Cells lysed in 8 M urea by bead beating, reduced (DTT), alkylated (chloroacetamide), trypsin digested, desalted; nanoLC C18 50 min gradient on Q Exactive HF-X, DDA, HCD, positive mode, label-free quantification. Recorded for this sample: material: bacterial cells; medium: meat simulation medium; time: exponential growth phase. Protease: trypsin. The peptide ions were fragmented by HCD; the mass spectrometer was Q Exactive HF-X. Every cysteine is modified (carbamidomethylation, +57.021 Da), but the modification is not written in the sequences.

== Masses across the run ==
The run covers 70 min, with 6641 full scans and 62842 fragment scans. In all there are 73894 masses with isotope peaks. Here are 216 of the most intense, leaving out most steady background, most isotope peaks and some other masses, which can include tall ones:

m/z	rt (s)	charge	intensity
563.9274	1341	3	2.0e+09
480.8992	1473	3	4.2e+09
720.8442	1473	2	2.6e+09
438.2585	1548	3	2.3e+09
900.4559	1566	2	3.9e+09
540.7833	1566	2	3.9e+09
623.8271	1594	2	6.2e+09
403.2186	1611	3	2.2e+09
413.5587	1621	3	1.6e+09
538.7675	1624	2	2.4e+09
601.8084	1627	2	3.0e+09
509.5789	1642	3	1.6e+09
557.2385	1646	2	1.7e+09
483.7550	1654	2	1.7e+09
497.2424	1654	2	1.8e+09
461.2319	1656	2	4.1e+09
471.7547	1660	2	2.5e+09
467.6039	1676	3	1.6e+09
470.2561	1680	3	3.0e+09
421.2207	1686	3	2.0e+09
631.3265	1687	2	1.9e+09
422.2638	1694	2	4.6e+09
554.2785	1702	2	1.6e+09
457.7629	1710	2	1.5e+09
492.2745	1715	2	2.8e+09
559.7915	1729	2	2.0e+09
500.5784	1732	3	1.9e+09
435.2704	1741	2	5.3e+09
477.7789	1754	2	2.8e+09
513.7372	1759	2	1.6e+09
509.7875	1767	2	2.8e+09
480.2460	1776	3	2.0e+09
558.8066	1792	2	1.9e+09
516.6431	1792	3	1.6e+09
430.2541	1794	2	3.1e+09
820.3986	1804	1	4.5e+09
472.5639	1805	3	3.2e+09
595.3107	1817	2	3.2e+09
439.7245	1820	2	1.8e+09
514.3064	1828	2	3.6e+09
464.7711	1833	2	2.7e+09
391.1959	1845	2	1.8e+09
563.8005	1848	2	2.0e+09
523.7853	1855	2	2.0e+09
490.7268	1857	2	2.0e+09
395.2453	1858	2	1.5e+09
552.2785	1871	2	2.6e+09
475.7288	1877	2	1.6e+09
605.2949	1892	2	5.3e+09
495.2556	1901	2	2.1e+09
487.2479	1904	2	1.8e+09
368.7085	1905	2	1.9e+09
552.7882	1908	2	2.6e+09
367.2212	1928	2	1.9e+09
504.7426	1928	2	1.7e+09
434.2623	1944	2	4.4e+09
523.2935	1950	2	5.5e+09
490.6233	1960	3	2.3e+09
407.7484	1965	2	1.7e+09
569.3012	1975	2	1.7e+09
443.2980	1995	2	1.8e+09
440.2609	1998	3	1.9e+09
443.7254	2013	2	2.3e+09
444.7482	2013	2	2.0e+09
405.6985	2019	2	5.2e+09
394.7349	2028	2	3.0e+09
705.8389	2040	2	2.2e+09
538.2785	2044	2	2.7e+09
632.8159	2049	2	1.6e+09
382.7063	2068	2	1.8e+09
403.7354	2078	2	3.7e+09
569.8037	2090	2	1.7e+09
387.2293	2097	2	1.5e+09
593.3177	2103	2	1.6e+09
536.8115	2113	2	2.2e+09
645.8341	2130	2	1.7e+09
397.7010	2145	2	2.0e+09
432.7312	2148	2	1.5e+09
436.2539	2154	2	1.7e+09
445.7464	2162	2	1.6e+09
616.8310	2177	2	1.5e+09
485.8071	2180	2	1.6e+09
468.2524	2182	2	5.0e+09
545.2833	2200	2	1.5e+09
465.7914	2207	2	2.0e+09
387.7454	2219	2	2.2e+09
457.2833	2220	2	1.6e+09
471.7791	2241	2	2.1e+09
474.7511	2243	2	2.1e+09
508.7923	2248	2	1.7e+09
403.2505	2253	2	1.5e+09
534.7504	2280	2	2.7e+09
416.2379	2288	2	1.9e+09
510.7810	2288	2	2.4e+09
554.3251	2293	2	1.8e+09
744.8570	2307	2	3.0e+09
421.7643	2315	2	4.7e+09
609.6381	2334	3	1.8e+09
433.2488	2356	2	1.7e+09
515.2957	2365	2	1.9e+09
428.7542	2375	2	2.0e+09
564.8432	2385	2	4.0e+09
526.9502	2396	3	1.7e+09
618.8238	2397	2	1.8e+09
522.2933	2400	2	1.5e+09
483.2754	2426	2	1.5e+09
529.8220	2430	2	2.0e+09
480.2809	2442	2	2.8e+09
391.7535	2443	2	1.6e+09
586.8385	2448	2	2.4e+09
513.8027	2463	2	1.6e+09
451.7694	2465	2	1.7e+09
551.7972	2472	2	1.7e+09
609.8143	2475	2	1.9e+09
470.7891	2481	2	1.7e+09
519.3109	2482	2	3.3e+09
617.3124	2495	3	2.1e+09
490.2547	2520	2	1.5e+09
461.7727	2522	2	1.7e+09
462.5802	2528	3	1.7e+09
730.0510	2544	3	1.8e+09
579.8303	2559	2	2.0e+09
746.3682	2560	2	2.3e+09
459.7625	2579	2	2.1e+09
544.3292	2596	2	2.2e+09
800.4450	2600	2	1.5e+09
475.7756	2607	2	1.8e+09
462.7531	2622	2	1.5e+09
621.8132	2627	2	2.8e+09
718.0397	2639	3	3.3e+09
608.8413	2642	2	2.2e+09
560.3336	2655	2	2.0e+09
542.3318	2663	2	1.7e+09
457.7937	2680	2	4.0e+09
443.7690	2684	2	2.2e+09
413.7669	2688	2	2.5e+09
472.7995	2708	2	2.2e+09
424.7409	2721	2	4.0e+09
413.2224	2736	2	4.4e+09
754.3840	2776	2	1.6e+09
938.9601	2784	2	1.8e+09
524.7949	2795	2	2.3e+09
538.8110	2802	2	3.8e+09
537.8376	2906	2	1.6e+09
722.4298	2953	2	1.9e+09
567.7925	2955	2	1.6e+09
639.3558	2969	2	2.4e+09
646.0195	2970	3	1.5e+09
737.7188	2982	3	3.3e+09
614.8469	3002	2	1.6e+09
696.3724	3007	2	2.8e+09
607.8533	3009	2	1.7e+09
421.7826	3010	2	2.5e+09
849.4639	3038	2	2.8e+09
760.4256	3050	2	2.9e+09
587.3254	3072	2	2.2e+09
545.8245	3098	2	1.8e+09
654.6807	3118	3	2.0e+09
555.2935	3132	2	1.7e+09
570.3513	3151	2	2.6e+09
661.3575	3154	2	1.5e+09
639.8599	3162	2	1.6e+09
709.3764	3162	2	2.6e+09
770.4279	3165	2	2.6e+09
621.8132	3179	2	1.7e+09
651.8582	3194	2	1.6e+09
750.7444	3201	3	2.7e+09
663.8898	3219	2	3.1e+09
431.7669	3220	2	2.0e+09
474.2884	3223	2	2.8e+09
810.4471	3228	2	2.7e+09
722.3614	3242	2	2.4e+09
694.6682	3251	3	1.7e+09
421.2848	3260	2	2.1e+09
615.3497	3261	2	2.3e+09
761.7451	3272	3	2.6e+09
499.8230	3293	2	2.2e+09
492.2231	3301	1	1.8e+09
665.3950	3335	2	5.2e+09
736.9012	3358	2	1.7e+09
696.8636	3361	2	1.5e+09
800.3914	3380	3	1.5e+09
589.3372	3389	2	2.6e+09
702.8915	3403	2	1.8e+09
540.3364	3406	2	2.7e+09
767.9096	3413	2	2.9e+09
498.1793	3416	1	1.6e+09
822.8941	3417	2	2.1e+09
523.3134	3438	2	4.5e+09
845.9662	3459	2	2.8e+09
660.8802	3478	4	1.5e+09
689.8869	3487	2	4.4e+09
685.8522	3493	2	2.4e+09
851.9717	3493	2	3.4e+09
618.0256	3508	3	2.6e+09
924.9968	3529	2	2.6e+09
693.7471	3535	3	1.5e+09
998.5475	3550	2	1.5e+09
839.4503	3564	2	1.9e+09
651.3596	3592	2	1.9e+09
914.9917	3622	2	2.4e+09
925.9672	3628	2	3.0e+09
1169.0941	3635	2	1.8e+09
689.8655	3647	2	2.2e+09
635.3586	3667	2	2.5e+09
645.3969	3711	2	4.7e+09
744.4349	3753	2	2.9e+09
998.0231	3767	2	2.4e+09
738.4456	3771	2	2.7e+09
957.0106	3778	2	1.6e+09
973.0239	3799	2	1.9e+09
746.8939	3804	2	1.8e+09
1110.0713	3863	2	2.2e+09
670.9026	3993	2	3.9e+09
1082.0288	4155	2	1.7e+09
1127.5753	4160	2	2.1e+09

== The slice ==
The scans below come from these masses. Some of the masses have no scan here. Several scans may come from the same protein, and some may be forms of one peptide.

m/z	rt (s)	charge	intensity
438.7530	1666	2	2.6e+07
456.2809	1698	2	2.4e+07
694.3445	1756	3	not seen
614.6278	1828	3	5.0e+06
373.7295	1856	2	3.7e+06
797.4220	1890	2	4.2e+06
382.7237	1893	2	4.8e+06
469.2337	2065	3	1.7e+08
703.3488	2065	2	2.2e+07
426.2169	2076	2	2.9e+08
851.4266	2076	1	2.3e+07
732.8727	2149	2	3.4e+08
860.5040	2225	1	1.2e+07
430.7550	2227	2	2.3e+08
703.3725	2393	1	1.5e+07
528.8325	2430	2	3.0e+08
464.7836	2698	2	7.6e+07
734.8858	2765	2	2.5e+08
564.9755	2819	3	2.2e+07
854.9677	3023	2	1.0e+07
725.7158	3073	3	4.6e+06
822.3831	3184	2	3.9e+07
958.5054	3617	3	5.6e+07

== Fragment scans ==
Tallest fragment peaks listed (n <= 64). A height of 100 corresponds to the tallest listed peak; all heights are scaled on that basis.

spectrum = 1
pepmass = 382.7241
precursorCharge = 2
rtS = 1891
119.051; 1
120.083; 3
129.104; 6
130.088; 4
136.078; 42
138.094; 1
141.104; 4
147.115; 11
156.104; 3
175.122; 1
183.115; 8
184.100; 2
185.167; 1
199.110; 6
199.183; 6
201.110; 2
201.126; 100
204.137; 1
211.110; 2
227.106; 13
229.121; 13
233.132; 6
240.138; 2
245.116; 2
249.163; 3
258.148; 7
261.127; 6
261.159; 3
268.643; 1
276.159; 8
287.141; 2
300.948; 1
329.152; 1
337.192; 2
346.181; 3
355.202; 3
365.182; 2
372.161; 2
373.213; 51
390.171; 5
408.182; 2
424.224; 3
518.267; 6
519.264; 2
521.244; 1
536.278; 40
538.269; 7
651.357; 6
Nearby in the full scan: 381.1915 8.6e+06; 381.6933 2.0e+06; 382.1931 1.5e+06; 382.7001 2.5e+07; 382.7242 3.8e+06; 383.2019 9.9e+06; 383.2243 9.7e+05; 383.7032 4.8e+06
Peak identities: 147.115 (y(1)) | 204.137 (y(2)) | 261.159 (y(3)) | 424.224 (y(4)) | 538.269 (y(5)) | 651.357 (y(6)) | 129.104 (y(1)-H2O) | 130.088 (y(1)-NH3) | 521.244 (y(5)-NH3) | 261.127 (y(5)-NH3 2+) | 199.183 (a(2)) | 136.078 (immonium Y)
Putative peptide: ILNYGGK
Estimated confidence: very high
Protein: Beta-phosphoglucomutase (pgmB, A0AAW9K2S3)

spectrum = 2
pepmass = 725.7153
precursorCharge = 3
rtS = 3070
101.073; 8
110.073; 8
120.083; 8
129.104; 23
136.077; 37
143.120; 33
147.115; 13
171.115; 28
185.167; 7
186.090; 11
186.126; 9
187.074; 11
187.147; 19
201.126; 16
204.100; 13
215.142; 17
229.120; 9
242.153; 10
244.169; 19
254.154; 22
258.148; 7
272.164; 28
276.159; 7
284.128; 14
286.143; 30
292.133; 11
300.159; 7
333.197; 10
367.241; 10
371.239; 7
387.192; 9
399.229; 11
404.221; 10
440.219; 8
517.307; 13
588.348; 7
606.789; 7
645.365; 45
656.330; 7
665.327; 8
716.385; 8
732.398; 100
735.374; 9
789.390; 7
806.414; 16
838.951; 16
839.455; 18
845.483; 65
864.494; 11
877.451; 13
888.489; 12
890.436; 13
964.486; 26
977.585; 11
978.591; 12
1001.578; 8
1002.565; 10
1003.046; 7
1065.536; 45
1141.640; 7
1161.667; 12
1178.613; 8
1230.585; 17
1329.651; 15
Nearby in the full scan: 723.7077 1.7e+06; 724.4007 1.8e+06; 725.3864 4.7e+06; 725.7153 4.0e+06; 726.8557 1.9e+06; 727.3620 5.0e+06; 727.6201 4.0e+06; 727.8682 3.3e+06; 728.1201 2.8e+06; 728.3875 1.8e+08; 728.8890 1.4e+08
Peak identities: 147.115 (y(1)) | 276.159 (y(2)) | 404.221 (y(3)) | 517.307 (y(4)) | 588.348 (y(5)) | 645.365 (y(6)) | 732.398 (y(7)) | 845.483 (y(8)) | 1001.578 (y(10)) | 186.126 (b(2)) | 789.390 (b(7)) | 890.436 (b(8)) | 1230.585 (b(12)) | 1329.651 (b(13)) | 665.327 (b(13) 2+) | 129.104 (y(1)-H2O) | 258.148 (y(2)-H2O) | 387.192 (y(3)-NH3) | 606.789 (b(12)-H2O 2+) | 656.330 (b(13)-H2O 2+) | 877.451 (b(18)-NH3 2+) | 242.153 (internal GAL) | 284.128 (internal PAD) | 440.219 (internal PADGV) | 101.073 (immonium Q)
Putative peptide: GKLDDLM[+15.9949]TPADGVISGALQEK at M+1
Estimated confidence: very high
Protein: Holliday junction branch migration complex subunit RuvA (ruvA, A0AAW9JRP3)

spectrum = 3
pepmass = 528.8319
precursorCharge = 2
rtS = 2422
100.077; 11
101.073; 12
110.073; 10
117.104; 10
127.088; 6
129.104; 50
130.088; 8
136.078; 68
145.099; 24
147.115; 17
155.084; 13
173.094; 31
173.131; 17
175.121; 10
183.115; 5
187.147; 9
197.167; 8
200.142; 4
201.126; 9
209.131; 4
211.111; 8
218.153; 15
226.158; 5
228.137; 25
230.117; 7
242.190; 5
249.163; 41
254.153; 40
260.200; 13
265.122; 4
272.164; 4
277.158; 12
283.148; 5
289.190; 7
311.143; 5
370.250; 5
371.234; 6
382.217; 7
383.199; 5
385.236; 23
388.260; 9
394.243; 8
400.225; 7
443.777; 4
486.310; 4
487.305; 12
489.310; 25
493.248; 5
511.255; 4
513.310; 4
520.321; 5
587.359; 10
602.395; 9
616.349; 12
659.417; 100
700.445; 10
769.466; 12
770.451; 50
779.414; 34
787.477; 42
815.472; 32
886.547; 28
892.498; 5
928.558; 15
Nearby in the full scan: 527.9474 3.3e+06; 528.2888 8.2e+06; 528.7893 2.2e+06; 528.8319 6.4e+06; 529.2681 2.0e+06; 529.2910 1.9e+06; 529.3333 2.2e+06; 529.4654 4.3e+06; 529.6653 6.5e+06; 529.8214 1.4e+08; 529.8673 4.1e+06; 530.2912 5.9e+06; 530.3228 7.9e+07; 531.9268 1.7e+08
Peak identities: 175.121 (y(1)) | 486.310 (y(4)) | 587.359 (y(5)) | 700.445 (y(6)) | 815.472 (y(7)) | 928.558 (y(8)) | 242.190 (b(2)) | 385.236 (b(7) 2+) | 520.321 (precursor-NH3 2+)
Putative peptide: KIDLTTPIR
Estimated confidence: high
Protein: Large ribosomal subunit protein bL9 (rplI, A0AAW9K4U2)
Probably co-isolated: ATVQGLTQLK (2+), giving 147.115 (y(1)) | 173.094 (b(2)) | 260.200 (y(2)) | 272.164 (b(3)) | 388.260 (y(3)) | 400.225 (b(4)) | 489.310 (y(4)) | 602.395 (y(5)) | 659.417 (y(6)) | 787.477 (y(7)) | 886.547 (y(8))

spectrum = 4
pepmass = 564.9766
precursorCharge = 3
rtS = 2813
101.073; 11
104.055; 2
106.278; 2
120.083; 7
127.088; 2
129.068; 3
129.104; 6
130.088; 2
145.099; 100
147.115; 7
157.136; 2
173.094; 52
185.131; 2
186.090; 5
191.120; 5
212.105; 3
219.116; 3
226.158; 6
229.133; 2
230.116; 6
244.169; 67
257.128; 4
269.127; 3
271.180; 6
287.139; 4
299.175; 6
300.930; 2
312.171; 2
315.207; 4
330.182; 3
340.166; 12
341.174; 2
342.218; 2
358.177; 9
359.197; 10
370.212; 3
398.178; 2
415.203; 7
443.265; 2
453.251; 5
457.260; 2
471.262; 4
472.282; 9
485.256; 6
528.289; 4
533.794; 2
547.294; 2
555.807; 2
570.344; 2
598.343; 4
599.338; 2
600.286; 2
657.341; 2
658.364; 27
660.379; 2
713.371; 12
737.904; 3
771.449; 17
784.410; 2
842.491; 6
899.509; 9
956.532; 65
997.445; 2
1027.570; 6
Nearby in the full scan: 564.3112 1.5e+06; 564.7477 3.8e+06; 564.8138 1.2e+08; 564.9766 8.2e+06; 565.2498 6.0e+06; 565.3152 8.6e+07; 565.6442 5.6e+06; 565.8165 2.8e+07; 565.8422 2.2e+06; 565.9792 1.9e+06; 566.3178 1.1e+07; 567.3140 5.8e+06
Peak identities: 147.115 (y(1)) | 315.207 (y(3)) | 547.294 (y(5)) | 660.379 (y(6)) | 737.904 (y(13) 2+) | 219.116 (b(2)) | 129.104 (y(1)-H2O) | 130.088 (y(1)-NH3) | 842.491 (y(8)-H2O) | 191.120 (a(2)) | 104.055 (immonium M) | 120.083 (immonium F)
Putative peptide: AFLEDEKTVITMPAK
Estimated confidence: moderate
Also possible: AFLEDEKTVITMAPK (very low)
Two adjacent residues could be the other way round.
Protein: Large ribosomal subunit protein bL9 (rplI, A0AAW9K4U2), if the peptide is right
Probably co-isolated: TAGGAIWLDPK (2+), giving 173.094 (b(2)) | 230.116 (b(3)) | 244.169 (y(2)) | 287.139 (b(4)) | 358.177 (b(5)) | 359.197 (y(3)) | 471.262 (b(6)) | 472.282 (y(4)) | 657.341 (b(7)) | 658.364 (y(5)) | 771.449 (y(6)) | 899.509 (y(8)) | 956.532 (y(9)) | 1027.570 (y(10))

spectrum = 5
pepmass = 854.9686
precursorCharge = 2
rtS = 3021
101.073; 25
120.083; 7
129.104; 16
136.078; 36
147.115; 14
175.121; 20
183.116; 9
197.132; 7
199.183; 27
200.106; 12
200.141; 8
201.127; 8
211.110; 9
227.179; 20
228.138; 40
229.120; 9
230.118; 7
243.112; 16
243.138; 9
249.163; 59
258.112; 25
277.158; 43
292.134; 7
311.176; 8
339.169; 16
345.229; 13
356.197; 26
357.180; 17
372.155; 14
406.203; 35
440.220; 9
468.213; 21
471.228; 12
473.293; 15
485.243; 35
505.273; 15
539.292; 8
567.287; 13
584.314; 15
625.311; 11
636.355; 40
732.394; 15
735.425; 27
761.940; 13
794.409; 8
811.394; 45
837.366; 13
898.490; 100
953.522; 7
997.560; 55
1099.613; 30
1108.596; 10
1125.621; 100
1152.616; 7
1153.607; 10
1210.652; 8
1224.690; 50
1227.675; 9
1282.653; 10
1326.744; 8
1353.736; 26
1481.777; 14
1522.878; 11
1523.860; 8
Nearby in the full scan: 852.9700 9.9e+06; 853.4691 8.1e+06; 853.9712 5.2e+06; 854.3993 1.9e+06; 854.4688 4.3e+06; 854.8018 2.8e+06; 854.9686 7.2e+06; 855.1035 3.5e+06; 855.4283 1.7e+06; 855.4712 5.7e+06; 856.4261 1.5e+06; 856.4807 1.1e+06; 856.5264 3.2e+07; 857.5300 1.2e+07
Peak identities: 175.121 (y(1)) | 345.229 (y(3)) | 473.293 (y(4)) | 636.355 (y(5)) | 735.425 (y(6)) | 898.490 (y(7)) | 997.560 (y(8)) | 1125.621 (y(9)) | 1224.690 (y(10)) | 1353.736 (y(11)) | 228.138 (b(2)) | 356.197 (b(3)) | 485.243 (b(4)) | 584.314 (b(5)) | 1108.596 (y(9)-NH3) | 732.394 (y(12)-H2O 2+) | 211.110 (b(2)-NH3) | 339.169 (b(3)-NH3) | 468.213 (b(4)-NH3) | 567.287 (b(5)-NH3) | 794.409 (b(7)-NH3) | 200.141 (a(2)) | 200.106 (internal QA) | 201.127 (internal EV-CO) | 229.120 (internal EV) | 230.118 (internal QE-CO) | 243.112 (internal NQ) | 258.112 (internal QE) | 292.134 (internal YQ) | 357.180 (internal QEV) | 372.155 (internal NQE) | 471.228 (internal NQEV) | 101.073 (immonium Q) | 136.078 (immonium Y)
Putative peptide: LNQEVQVYVYQAVR
Estimated confidence: very high
Protein: Holliday junction branch migration complex subunit RuvA (ruvA, A0AAW9JRP3)
Probably co-isolated: YIEVVGTYNPVVQPAAVKVEEEK (3+), giving 147.115 (y(1)) | 277.158 (b(2)) | 406.203 (b(3)) | 505.273 (b(4)) | 1099.613 (y(10)) | 1227.675 (y(11)) | 1326.744 (y(12)) | 1522.878 (y(14))

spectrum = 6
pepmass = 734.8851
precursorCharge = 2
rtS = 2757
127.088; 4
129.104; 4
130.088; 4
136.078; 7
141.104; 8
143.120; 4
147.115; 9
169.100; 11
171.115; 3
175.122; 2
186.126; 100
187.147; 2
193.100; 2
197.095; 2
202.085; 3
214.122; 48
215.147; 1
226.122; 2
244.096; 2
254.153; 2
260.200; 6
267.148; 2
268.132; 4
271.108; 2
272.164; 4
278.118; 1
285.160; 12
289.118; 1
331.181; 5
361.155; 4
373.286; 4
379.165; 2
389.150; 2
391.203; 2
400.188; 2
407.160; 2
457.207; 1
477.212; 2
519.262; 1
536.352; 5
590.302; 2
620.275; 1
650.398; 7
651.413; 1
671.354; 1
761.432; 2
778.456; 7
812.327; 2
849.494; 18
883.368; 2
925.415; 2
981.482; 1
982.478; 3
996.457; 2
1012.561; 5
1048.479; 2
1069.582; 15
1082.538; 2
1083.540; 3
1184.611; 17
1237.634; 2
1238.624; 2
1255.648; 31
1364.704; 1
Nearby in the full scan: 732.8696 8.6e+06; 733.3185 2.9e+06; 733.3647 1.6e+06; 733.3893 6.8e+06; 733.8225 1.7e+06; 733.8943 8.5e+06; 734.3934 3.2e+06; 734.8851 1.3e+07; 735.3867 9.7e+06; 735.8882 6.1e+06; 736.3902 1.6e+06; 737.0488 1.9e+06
Peak identities: 147.115 (y(1)) | 260.200 (y(2)) | 373.286 (y(3)) | 536.352 (y(4)) | 650.398 (y(5)) | 778.456 (y(6)) | 849.494 (y(7)) | 1012.561 (y(8)) | 1069.582 (y(9)) | 1184.611 (y(10)) | 1255.648 (y(11)) | 214.122 (b(2)) | 285.160 (b(3)) | 400.188 (b(4)) | 457.207 (b(5)) | 620.275 (b(6)) | 129.104 (y(1)-H2O) | 130.088 (y(1)-NH3) | 761.432 (y(6)-NH3) | 1237.634 (y(11)-H2O) | 1238.624 (y(11)-NH3) | 197.095 (b(2)-NH3) | 267.148 (b(3)-H2O) | 268.132 (b(3)-NH3) | 186.126 (a(2)) | 143.120 (internal VA-CO) | 171.115 (internal VA) | 244.096 (internal ADG) | 278.118 (internal NY) | 391.203 (internal NYL) | 407.160 (internal ADGY) | 519.262 (internal QNYL) | 136.078 (immonium Y)
Putative peptide: NVADGYAQNYLIK
Estimated confidence: very high
Protein: Large ribosomal subunit protein bL9 (rplI, A0AAW9K4U2)

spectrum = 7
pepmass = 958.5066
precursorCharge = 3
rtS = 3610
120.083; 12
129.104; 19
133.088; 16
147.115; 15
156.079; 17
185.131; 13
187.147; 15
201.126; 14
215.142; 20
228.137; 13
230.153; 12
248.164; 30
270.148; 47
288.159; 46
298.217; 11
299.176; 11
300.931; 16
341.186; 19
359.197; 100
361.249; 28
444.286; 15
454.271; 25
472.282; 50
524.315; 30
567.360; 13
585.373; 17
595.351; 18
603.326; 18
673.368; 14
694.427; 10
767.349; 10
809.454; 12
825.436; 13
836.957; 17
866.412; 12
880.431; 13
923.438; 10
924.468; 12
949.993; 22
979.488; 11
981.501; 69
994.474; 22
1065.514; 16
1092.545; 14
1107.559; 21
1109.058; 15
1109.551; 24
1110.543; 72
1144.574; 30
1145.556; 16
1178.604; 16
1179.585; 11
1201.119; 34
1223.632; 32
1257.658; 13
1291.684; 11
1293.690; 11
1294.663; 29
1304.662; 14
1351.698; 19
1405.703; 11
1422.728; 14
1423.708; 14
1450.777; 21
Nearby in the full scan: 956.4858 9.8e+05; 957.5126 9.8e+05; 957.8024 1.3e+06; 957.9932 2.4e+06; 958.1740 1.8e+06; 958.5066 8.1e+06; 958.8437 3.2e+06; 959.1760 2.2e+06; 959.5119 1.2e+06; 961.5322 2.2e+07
Peak identities: 147.115 (y(1)) | 248.164 (y(2)) | 361.249 (y(3)) | 524.315 (y(4)) | 595.351 (y(5)) | 694.427 (y(6)) | 809.454 (y(7)) | 924.468 (y(8)) | 981.501 (y(9)) | 1223.632 (y(11)) | 1294.663 (y(12)) | 1422.728 (y(13)) | 1109.058 (y(21) 2+) | 1144.574 (y(22) 2+) | 1201.119 (y(23) 2+) | 1257.658 (y(24) 2+) | 288.159 (b(3)) | 359.197 (b(4)) | 472.282 (b(5)) | 585.373 (b(6)) | 1110.543 (b(11)) | 1351.698 (b(14)) | 1450.777 (b(15)) | 825.436 (b(17) 2+) | 129.104 (y(1)-H2O) | 230.153 (y(2)-H2O) | 1405.703 (y(13)-NH3) | 270.148 (b(3)-H2O) | 341.186 (b(4)-H2O) | 454.271 (b(5)-H2O) | 567.360 (b(6)-H2O) | 1092.545 (b(11)-H2O) | 1304.662 (b(26)-NH3 2+) | 444.286 (a(5)) | 185.131 (internal LA) | 187.147 (internal LT-CO) | 201.126 (internal SL) | 215.142 (internal LT) | 228.137 (internal VQ) | 298.217 (internal LAI) | 299.176 (internal VQA) | 1109.551 (y(21) 2+ 13C)
Putative peptide: SSLAILASDDHAGLVQAIEGDDVAYLTK at M+1
Estimated confidence: very high
Protein: Holliday junction branch migration complex subunit RuvA (ruvA, A0AAW9JRP3)

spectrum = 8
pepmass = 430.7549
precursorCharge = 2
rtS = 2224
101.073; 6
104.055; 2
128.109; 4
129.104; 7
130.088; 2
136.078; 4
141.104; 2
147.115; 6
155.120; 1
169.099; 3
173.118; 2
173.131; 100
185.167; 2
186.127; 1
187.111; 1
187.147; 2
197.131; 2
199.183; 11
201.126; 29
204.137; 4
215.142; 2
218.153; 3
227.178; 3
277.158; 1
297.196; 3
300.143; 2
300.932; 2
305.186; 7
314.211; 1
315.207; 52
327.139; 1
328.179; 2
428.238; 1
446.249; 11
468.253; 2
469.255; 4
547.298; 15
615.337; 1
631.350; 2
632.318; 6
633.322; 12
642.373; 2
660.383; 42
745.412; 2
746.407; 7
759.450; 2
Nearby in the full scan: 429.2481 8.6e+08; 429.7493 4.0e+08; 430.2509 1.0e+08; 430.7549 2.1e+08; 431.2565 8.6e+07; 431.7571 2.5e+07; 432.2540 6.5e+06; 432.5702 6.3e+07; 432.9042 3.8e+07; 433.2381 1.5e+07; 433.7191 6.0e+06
Peak identities: 147.115 (y(1)) | 218.153 (y(2)) | 315.207 (y(3)) | 446.249 (y(4)) | 547.298 (y(5)) | 660.383 (y(6)) | 759.450 (y(7)) | 201.126 (b(2)) | 314.211 (b(3)) | 129.104 (y(1)-H2O) | 130.088 (y(1)-NH3) | 297.196 (y(3)-H2O) | 428.238 (y(4)-H2O) | 642.373 (y(6)-H2O) | 173.131 (a(2)) | 141.104 (internal PA-CO) | 169.099 (internal PA) | 187.147 (internal IT-CO) | 197.131 (internal IT-H2O) | 215.142 (internal IT) | 300.143 (internal MPA) | 104.055 (immonium M)
Putative peptide: TVITMPAK
Estimated confidence: very high
Protein: Large ribosomal subunit protein bL9 (rplI, A0AAW9K4U2)

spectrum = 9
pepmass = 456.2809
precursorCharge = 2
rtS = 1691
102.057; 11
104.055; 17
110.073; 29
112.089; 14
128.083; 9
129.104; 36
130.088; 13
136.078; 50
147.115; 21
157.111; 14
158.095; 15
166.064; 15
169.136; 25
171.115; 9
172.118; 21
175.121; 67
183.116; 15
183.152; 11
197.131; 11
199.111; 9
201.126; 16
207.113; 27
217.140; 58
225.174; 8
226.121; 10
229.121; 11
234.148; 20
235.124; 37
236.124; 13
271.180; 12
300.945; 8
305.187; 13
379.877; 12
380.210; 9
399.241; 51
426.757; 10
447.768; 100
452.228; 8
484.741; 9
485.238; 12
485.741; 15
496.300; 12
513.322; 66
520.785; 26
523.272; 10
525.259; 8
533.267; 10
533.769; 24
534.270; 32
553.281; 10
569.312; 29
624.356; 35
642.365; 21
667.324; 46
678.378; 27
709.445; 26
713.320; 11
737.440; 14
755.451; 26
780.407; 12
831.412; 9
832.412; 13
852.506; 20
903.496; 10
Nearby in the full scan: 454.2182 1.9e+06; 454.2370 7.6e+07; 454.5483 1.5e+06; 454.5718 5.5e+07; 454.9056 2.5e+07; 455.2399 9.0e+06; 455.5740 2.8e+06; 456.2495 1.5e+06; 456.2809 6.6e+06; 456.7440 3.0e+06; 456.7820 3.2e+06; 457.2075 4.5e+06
Peak identities: 175.121 (y(1)) | 513.322 (y(4)) | 642.365 (y(5)) | 755.451 (y(6)) | 399.241 (b(3)) | 496.300 (b(4)) | 624.356 (b(5)) | 737.440 (b(6)) | 157.111 (y(1)-H2O) | 158.095 (y(1)-NH3) | 271.180 (y(2)-NH3) | 709.445 (a(6)) | 447.768 (precursor-NH3 2+) | 102.057 (immonium E) | 112.089 (immonium R-NH3)
Putative peptide: RIEPQIR
Estimated confidence: very high
Protein: Holliday junction branch migration complex subunit RuvA (ruvA, A0AAW9JRP3)

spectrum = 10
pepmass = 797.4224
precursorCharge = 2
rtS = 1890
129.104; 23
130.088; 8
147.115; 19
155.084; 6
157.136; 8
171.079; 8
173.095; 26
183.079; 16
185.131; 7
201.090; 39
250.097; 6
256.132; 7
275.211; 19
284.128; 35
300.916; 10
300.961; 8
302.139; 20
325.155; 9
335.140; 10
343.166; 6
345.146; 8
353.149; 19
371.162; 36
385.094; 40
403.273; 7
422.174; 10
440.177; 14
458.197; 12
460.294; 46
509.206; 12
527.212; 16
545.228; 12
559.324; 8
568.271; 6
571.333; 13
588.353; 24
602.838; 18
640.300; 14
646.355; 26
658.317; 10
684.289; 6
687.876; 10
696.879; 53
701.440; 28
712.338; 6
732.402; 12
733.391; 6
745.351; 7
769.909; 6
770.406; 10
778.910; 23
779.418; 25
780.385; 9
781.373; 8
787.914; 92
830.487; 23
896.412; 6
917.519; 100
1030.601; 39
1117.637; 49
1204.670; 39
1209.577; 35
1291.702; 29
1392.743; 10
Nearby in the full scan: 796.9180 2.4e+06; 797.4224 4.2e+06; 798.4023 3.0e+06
Peak identities: 147.115 (y(1)) | 275.211 (y(2)) | 403.273 (y(3)) | 460.294 (y(4)) | 588.353 (y(5)) | 701.440 (y(6)) | 830.487 (y(7)) | 917.519 (y(8)) | 1030.601 (y(9)) | 1117.637 (y(10)) | 559.324 (y(10) 2+) | 1204.670 (y(11)) | 602.838 (y(11) 2+) | 1291.702 (y(12)) | 646.355 (y(12) 2+) | 1392.743 (y(13)) | 696.879 (y(13) 2+) | 732.402 (y(14) 2+) | 201.090 (b(2)) | 302.139 (b(3)) | 129.104 (y(1)-H2O) | 130.088 (y(1)-NH3) | 571.333 (y(5)-NH3) | 687.876 (y(13)-H2O 2+) | 183.079 (b(2)-H2O) | 284.128 (b(3)-H2O) | 371.162 (b(4)-H2O) | 458.197 (b(5)-H2O) | 545.228 (b(6)-H2O) | 658.317 (b(7)-H2O) | 745.351 (b(8)-H2O) | 173.095 (a(2)) | 787.914 (precursor-H2O 2+)
Putative peptide: EATSSSLSELQGQKK at M+1
Estimated confidence: very high
Protein: Large ribosomal subunit protein bL9 (rplI, A0AAW9K4U2)

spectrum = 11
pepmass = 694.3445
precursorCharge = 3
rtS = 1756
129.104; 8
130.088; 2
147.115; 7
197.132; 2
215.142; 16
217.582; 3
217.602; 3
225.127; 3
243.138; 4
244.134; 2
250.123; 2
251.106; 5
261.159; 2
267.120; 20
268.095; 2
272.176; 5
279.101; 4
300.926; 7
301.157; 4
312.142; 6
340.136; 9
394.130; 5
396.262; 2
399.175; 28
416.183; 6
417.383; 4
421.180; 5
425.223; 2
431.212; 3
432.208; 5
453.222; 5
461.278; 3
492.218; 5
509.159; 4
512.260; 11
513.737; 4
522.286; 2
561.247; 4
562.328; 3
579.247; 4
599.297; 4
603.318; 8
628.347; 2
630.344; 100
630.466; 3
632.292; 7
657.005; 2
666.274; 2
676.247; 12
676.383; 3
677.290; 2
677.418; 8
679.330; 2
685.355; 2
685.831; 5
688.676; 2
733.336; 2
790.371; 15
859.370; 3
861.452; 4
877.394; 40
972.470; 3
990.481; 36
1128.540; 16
Peak identities: no assignments
Putative peptide: unknown

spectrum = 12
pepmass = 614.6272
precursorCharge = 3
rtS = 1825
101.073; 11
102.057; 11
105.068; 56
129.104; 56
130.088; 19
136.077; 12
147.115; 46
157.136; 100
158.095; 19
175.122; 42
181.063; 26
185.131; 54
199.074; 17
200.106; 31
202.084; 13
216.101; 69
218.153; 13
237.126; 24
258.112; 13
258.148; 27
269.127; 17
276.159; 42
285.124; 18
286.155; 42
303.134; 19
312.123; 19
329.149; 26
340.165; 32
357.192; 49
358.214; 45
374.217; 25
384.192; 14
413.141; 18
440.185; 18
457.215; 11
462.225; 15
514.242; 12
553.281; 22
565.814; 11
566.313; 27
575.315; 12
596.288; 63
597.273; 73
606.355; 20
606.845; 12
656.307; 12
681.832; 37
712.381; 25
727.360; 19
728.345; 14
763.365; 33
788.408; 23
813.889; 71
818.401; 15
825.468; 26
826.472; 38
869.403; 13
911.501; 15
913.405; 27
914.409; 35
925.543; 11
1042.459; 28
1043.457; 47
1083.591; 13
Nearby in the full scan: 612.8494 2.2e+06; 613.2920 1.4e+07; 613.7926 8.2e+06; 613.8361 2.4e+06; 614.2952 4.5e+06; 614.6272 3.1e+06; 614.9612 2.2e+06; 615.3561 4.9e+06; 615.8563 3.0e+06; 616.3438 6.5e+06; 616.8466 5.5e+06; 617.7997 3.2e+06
Peak identities: 147.115 (y(1)) | 276.159 (y(2)) | 462.225 (y(4)) | 575.315 (y(5)) | 818.401 (y(7)) | 681.832 (y(12) 2+) | 763.365 (y(13) 2+) | 813.889 (y(14) 2+) | 216.101 (b(2)) | 129.104 (y(1)-H2O) | 130.088 (y(1)-NH3) | 258.148 (y(2)-H2O) | 869.403 (y(15)-NH3 2+) | 199.074 (b(2)-NH3) | 101.073 (immonium Q) | 102.057 (immonium E) | 136.077 (immonium Y)
Putative peptide: SQTYSEAEKNELADEK
Estimated confidence: high
Protein: Beta-phosphoglucomutase (pgmB, A0AAW9K2S3)

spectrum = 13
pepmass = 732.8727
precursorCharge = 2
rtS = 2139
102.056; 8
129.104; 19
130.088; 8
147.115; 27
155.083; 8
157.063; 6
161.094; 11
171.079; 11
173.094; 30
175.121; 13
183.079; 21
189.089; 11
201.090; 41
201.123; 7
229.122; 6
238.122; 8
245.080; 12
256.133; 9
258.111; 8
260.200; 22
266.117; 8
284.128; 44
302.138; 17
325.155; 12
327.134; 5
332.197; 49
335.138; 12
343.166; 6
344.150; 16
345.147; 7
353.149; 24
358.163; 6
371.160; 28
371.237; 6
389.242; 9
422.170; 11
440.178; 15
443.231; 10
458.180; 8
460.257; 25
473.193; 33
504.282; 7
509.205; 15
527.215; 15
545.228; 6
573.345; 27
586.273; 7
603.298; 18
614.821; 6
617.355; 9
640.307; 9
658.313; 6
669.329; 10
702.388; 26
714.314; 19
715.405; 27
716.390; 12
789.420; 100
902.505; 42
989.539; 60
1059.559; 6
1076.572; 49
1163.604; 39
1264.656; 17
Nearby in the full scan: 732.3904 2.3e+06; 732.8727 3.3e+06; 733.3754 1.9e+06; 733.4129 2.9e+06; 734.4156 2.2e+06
Peak identities: 147.115 (y(1)) | 332.197 (y(3)) | 460.257 (y(4)) | 573.345 (y(5)) | 702.388 (y(6)) | 789.420 (y(7)) | 902.505 (y(8)) | 989.539 (y(9)) | 1076.572 (y(10)) | 1163.604 (y(11)) | 1264.656 (y(12)) | 201.090 (b(2)) | 302.138 (b(3)) | 129.104 (y(1)-H2O) | 130.088 (y(1)-NH3) | 443.231 (y(4)-NH3) | 183.079 (b(2)-H2O) | 284.128 (b(3)-H2O) | 371.160 (b(4)-H2O) | 545.228 (b(6)-H2O) | 658.313 (b(7)-H2O) | 102.056 (a(1)) | 173.094 (a(2)) | 161.094 (internal TS-CO) | 171.079 (internal TS-H2O) | 189.089 (internal TS)
Putative peptide: EATSSSLSELQGQK
Estimated confidence: very high
Protein: Large ribosomal subunit protein bL9 (rplI, A0AAW9K4U2)

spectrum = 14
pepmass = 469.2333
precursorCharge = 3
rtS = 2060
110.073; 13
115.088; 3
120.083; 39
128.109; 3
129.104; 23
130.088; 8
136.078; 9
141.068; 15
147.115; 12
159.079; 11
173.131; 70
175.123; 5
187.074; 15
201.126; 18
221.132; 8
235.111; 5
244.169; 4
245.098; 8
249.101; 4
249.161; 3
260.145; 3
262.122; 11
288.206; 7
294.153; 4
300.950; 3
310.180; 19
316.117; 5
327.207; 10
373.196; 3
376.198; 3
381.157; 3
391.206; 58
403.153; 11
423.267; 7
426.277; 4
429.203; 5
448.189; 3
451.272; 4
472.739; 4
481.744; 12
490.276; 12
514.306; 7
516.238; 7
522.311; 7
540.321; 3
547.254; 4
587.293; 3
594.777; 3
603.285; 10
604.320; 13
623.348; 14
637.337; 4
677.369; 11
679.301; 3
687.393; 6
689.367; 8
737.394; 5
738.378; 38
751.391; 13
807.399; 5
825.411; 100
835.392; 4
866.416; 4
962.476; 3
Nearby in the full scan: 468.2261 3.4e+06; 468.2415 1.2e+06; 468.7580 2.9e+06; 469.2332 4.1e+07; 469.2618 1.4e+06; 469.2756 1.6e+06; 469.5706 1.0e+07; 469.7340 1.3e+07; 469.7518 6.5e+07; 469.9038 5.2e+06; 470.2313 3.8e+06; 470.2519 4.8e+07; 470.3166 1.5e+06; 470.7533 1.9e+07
Peak identities: 175.123 (y(1)) | 288.206 (y(2)) | 451.272 (y(3)) | 522.311 (y(4)) | 637.337 (y(5)) | 738.378 (y(6)) | 825.411 (y(7)) | 962.476 (y(8)) | 481.744 (y(8) 2+) | 603.285 (y(10) 2+) | 201.126 (b(2)) | 807.399 (y(7)-H2O) | 472.739 (y(8)-H2O 2+) | 594.777 (y(10)-NH3 2+) | 173.131 (a(2)) | 235.111 (internal AY) | 381.157 (internal NEH) | 110.073 (immonium H) | 136.078 (immonium Y)
Putative peptide: SLNEHSTDAYLR
Estimated confidence: very high
Protein: Holliday junction branch migration complex subunit RuvA (ruvA, A0AAW9JRP3)
Probably co-isolated: ADFNVPM[+15.9949]K (2+), giving 147.115 (y(1)) | 187.074 (b(2)) | 294.153 (y(2)) | 391.206 (y(3)) | 448.189 (b(4)) | 490.276 (y(4)) | 547.254 (b(5)) | 604.320 (y(5)) | 751.391 (y(6)) | 866.416 (y(7))

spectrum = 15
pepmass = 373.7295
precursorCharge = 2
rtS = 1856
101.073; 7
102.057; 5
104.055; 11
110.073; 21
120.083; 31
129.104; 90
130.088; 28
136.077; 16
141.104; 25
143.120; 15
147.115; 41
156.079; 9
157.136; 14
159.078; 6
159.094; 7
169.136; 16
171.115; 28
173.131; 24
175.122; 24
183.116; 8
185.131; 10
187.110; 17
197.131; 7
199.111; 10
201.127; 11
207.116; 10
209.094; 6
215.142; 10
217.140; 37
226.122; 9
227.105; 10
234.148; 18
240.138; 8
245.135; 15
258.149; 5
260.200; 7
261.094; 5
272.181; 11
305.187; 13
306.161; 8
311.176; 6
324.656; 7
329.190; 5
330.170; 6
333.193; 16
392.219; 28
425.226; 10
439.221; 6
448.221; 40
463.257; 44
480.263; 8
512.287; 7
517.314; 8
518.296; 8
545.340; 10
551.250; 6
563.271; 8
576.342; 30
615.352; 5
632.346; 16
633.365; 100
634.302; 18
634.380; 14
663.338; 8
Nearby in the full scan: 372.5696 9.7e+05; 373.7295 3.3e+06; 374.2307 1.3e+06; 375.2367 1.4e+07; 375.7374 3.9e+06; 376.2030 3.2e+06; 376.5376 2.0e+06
Peak identities: 147.115 (y(1)) | 234.148 (y(2)) | 305.187 (y(3)) | 392.219 (y(4)) | 463.257 (y(5)) | 576.342 (y(6)) | 633.365 (y(7)) | 171.115 (b(2)) | 129.104 (y(1)-H2O) | 130.088 (y(1)-NH3) | 615.352 (y(7)-H2O) | 143.120 (a(2))
Putative peptide: LGLASASK
Estimated confidence: very high
Protein: Beta-phosphoglucomutase (pgmB, A0AAW9K2S3)

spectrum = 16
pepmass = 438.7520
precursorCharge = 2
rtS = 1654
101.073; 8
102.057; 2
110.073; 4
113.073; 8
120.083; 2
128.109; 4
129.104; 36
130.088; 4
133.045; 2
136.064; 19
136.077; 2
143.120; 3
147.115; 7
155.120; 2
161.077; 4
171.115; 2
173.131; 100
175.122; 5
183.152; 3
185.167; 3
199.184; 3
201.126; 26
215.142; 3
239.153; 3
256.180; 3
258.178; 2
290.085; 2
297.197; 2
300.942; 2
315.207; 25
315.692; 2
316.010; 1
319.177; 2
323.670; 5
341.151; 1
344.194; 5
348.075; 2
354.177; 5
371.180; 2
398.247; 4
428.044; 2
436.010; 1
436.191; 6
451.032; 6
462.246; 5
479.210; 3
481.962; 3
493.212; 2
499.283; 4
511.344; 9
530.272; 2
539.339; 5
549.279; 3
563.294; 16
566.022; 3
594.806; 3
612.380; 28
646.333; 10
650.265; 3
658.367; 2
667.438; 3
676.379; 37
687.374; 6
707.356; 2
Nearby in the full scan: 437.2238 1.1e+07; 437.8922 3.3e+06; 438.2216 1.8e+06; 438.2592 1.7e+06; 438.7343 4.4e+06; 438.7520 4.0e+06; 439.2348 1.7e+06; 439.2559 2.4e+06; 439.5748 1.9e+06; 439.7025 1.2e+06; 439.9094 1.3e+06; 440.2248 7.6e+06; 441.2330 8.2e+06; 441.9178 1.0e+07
Compared with scan 8, the neutral mass is about 15.99 Da heavier. Shared peaks include scan 8's b(2), y(1) and y(3). Moved by the same mass: that scan's y(4) to 462.246, y(5) to 563.294, y(6) to 676.379.
Peak identities: 147.115 (y(1)) | 315.207 (y(3)) | 462.246 (y(4)) | 563.294 (y(5)) | 676.379 (y(6)) | 201.126 (b(2)) | 129.104 (y(1)-H2O) | 130.088 (y(1)-NH3) | 297.197 (y(3)-H2O) | 398.247 (y(4)-CH4SO) | 612.380 (y(6)-CH4SO) | 658.367 (y(6)-H2O) | 173.131 (a(2)) | 215.142 (internal IT)
Putative peptide: TVITM[+15.9949]PAK
Estimated confidence: very high
Protein: Large ribosomal subunit protein bL9 (rplI, A0AAW9K4U2)
Probably co-isolated: VRPSVKPICEK (3+), giving 256.180 (b(2)) | 436.191 (y(3)) | 539.339 (b(5)) | 549.279 (y(4)) | 646.333 (y(5)) | 667.438 (b(6))

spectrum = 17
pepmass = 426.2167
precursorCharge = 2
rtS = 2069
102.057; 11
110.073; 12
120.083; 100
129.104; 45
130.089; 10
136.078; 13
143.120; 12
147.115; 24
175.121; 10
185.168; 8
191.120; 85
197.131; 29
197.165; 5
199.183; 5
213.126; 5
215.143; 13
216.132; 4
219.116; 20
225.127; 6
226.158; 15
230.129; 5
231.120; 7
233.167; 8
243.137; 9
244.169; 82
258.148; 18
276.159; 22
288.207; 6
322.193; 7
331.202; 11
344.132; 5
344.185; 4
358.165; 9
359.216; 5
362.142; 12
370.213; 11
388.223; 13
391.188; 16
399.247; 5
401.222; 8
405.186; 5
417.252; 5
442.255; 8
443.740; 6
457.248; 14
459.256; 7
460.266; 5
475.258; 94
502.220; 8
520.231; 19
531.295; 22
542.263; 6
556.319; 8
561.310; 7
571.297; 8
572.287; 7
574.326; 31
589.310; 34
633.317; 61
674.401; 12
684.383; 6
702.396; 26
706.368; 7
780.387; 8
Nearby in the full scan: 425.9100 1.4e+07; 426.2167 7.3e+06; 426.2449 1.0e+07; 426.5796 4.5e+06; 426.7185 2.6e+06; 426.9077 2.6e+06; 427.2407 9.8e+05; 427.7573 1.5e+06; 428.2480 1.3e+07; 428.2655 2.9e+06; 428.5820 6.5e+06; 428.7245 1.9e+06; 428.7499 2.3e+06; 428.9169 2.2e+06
Peak identities: 147.115 (y(1)) | 276.159 (y(2)) | 391.188 (y(3)) | 520.231 (y(4)) | 633.317 (y(5)) | 780.387 (y(6)) | 219.116 (b(2)) | 129.104 (y(1)-H2O) | 130.089 (y(1)-NH3) | 258.148 (y(2)-H2O) | 502.220 (y(4)-H2O) | 191.120 (a(2)) | 358.165 (internal LED) | 102.057 (immonium E) | 120.083 (immonium F)
Putative peptide: AFLEDEK
Estimated confidence: very high
Protein: Large ribosomal subunit protein bL9 (rplI, A0AAW9K4U2)

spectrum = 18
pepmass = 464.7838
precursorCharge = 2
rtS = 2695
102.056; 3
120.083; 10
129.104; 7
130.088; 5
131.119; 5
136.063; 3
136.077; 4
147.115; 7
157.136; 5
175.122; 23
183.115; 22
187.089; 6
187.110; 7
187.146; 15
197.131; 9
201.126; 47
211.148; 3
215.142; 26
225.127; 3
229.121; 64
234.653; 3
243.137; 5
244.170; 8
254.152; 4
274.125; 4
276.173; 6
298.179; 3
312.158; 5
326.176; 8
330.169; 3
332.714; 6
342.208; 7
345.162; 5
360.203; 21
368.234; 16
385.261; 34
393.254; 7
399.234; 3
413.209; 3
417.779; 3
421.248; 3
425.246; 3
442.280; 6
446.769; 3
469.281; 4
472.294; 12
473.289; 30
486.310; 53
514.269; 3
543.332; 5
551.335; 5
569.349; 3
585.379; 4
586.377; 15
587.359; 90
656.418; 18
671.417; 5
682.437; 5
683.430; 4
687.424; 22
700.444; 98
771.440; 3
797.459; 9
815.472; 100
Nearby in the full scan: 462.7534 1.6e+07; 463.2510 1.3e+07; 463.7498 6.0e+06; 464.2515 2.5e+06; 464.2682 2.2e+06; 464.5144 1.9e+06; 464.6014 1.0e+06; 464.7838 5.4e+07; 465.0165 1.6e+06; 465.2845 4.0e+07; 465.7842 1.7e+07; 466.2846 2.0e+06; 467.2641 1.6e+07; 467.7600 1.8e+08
Against scan 3, this peptide measures about 128.10 Da lighter. Recurring here: that scan's y(1), y(4), y(5), y(6) and y(7).
Peak identities: 175.122 (y(1)) | 385.261 (y(3)) | 486.310 (y(4)) | 587.359 (y(5)) | 700.444 (y(6)) | 815.472 (y(7)) | 229.121 (b(2)) | 342.208 (b(3)) | 368.234 (y(3)-NH3) | 469.281 (y(4)-NH3) | 234.653 (y(4)-H2O 2+) | 569.349 (y(5)-H2O) | 682.437 (y(6)-H2O) | 797.459 (y(7)-H2O) | 399.234 (y(7)-H2O 2+) | 425.246 (b(4)-H2O) | 201.126 (a(2)) | 187.146 (internal LT-CO) | 197.131 (internal LT-H2O) | 211.148 (internal PI) | 215.142 (internal LT) | 312.158 (internal DLT-H2O) | 330.169 (internal DLT)
Putative peptide: IDLTTPIR
Estimated confidence: very high
Protein: Large ribosomal subunit protein bL9 (rplI, A0AAW9K4U2)
Probably co-isolated: ELTLLANR (2+), giving 243.137 (b(2)) | 360.203 (y(3)) | 473.289 (y(4)) | 586.377 (y(5)) | 687.424 (y(6))

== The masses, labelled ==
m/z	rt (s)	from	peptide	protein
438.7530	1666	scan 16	TVITM[+15.9949]PAK	rplI
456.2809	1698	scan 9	RIEPQIR	ruvA
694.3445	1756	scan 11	unlabelled	-
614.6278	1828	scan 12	SQTYSEAEKNELADEK	pgmB
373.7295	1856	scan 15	LGLASASK	pgmB
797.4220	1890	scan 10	EATSSSLSELQGQKK at M+1	rplI
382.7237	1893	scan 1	ILNYGGK	pgmB
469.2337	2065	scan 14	SLNEHSTDAYLR	ruvA
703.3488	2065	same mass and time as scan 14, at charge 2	SLNEHSTDAYLR	ruvA
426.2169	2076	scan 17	AFLEDEK	rplI
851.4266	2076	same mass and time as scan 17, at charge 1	AFLEDEK	rplI
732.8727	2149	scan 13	EATSSSLSELQGQK	rplI
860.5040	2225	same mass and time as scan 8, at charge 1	TVITMPAK	rplI
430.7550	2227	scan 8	TVITMPAK	rplI
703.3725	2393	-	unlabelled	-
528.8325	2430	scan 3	KIDLTTPIR	rplI
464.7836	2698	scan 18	IDLTTPIR	rplI
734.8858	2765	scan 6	NVADGYAQNYLIK	rplI
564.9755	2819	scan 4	AFLEDEKTVITMPAK (uncertain)	rplI, if the peptide is right
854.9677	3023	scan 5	LNQEVQVYVYQAVR	ruvA
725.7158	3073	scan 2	GKLDDLM[+15.9949]TPADGVISGALQEK at M+1	ruvA
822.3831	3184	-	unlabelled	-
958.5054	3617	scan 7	SSLAILASDDHAGLVQAIEGDDVAYLTK at M+1	ruvA

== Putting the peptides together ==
- Scans 1, 12 and 15: 3 peptides of Beta-phosphoglucomutase (pgmB, A0AAW9K2S3). These scans cover residues 55-77 and 111-118 of its 219 residues.
- Scans 2, 5, 7, 9 and 14: 5 peptides of Holliday junction branch migration complex subunit RuvA (ruvA, A0AAW9JRP3). These scans cover residues 40-53, 84-111, 129-149 and 178-196 of its 206 residues.
- Scans 3, 6, 8, 10, 13, 16, 17 and 18: 7 peptides of Large ribosomal subunit protein bL9 (rplI, A0AAW9K4U2). These scans cover residues 20-32, 38-52, 70-84 and 116-124 of its 151 residues. Scan 4 may belong here too.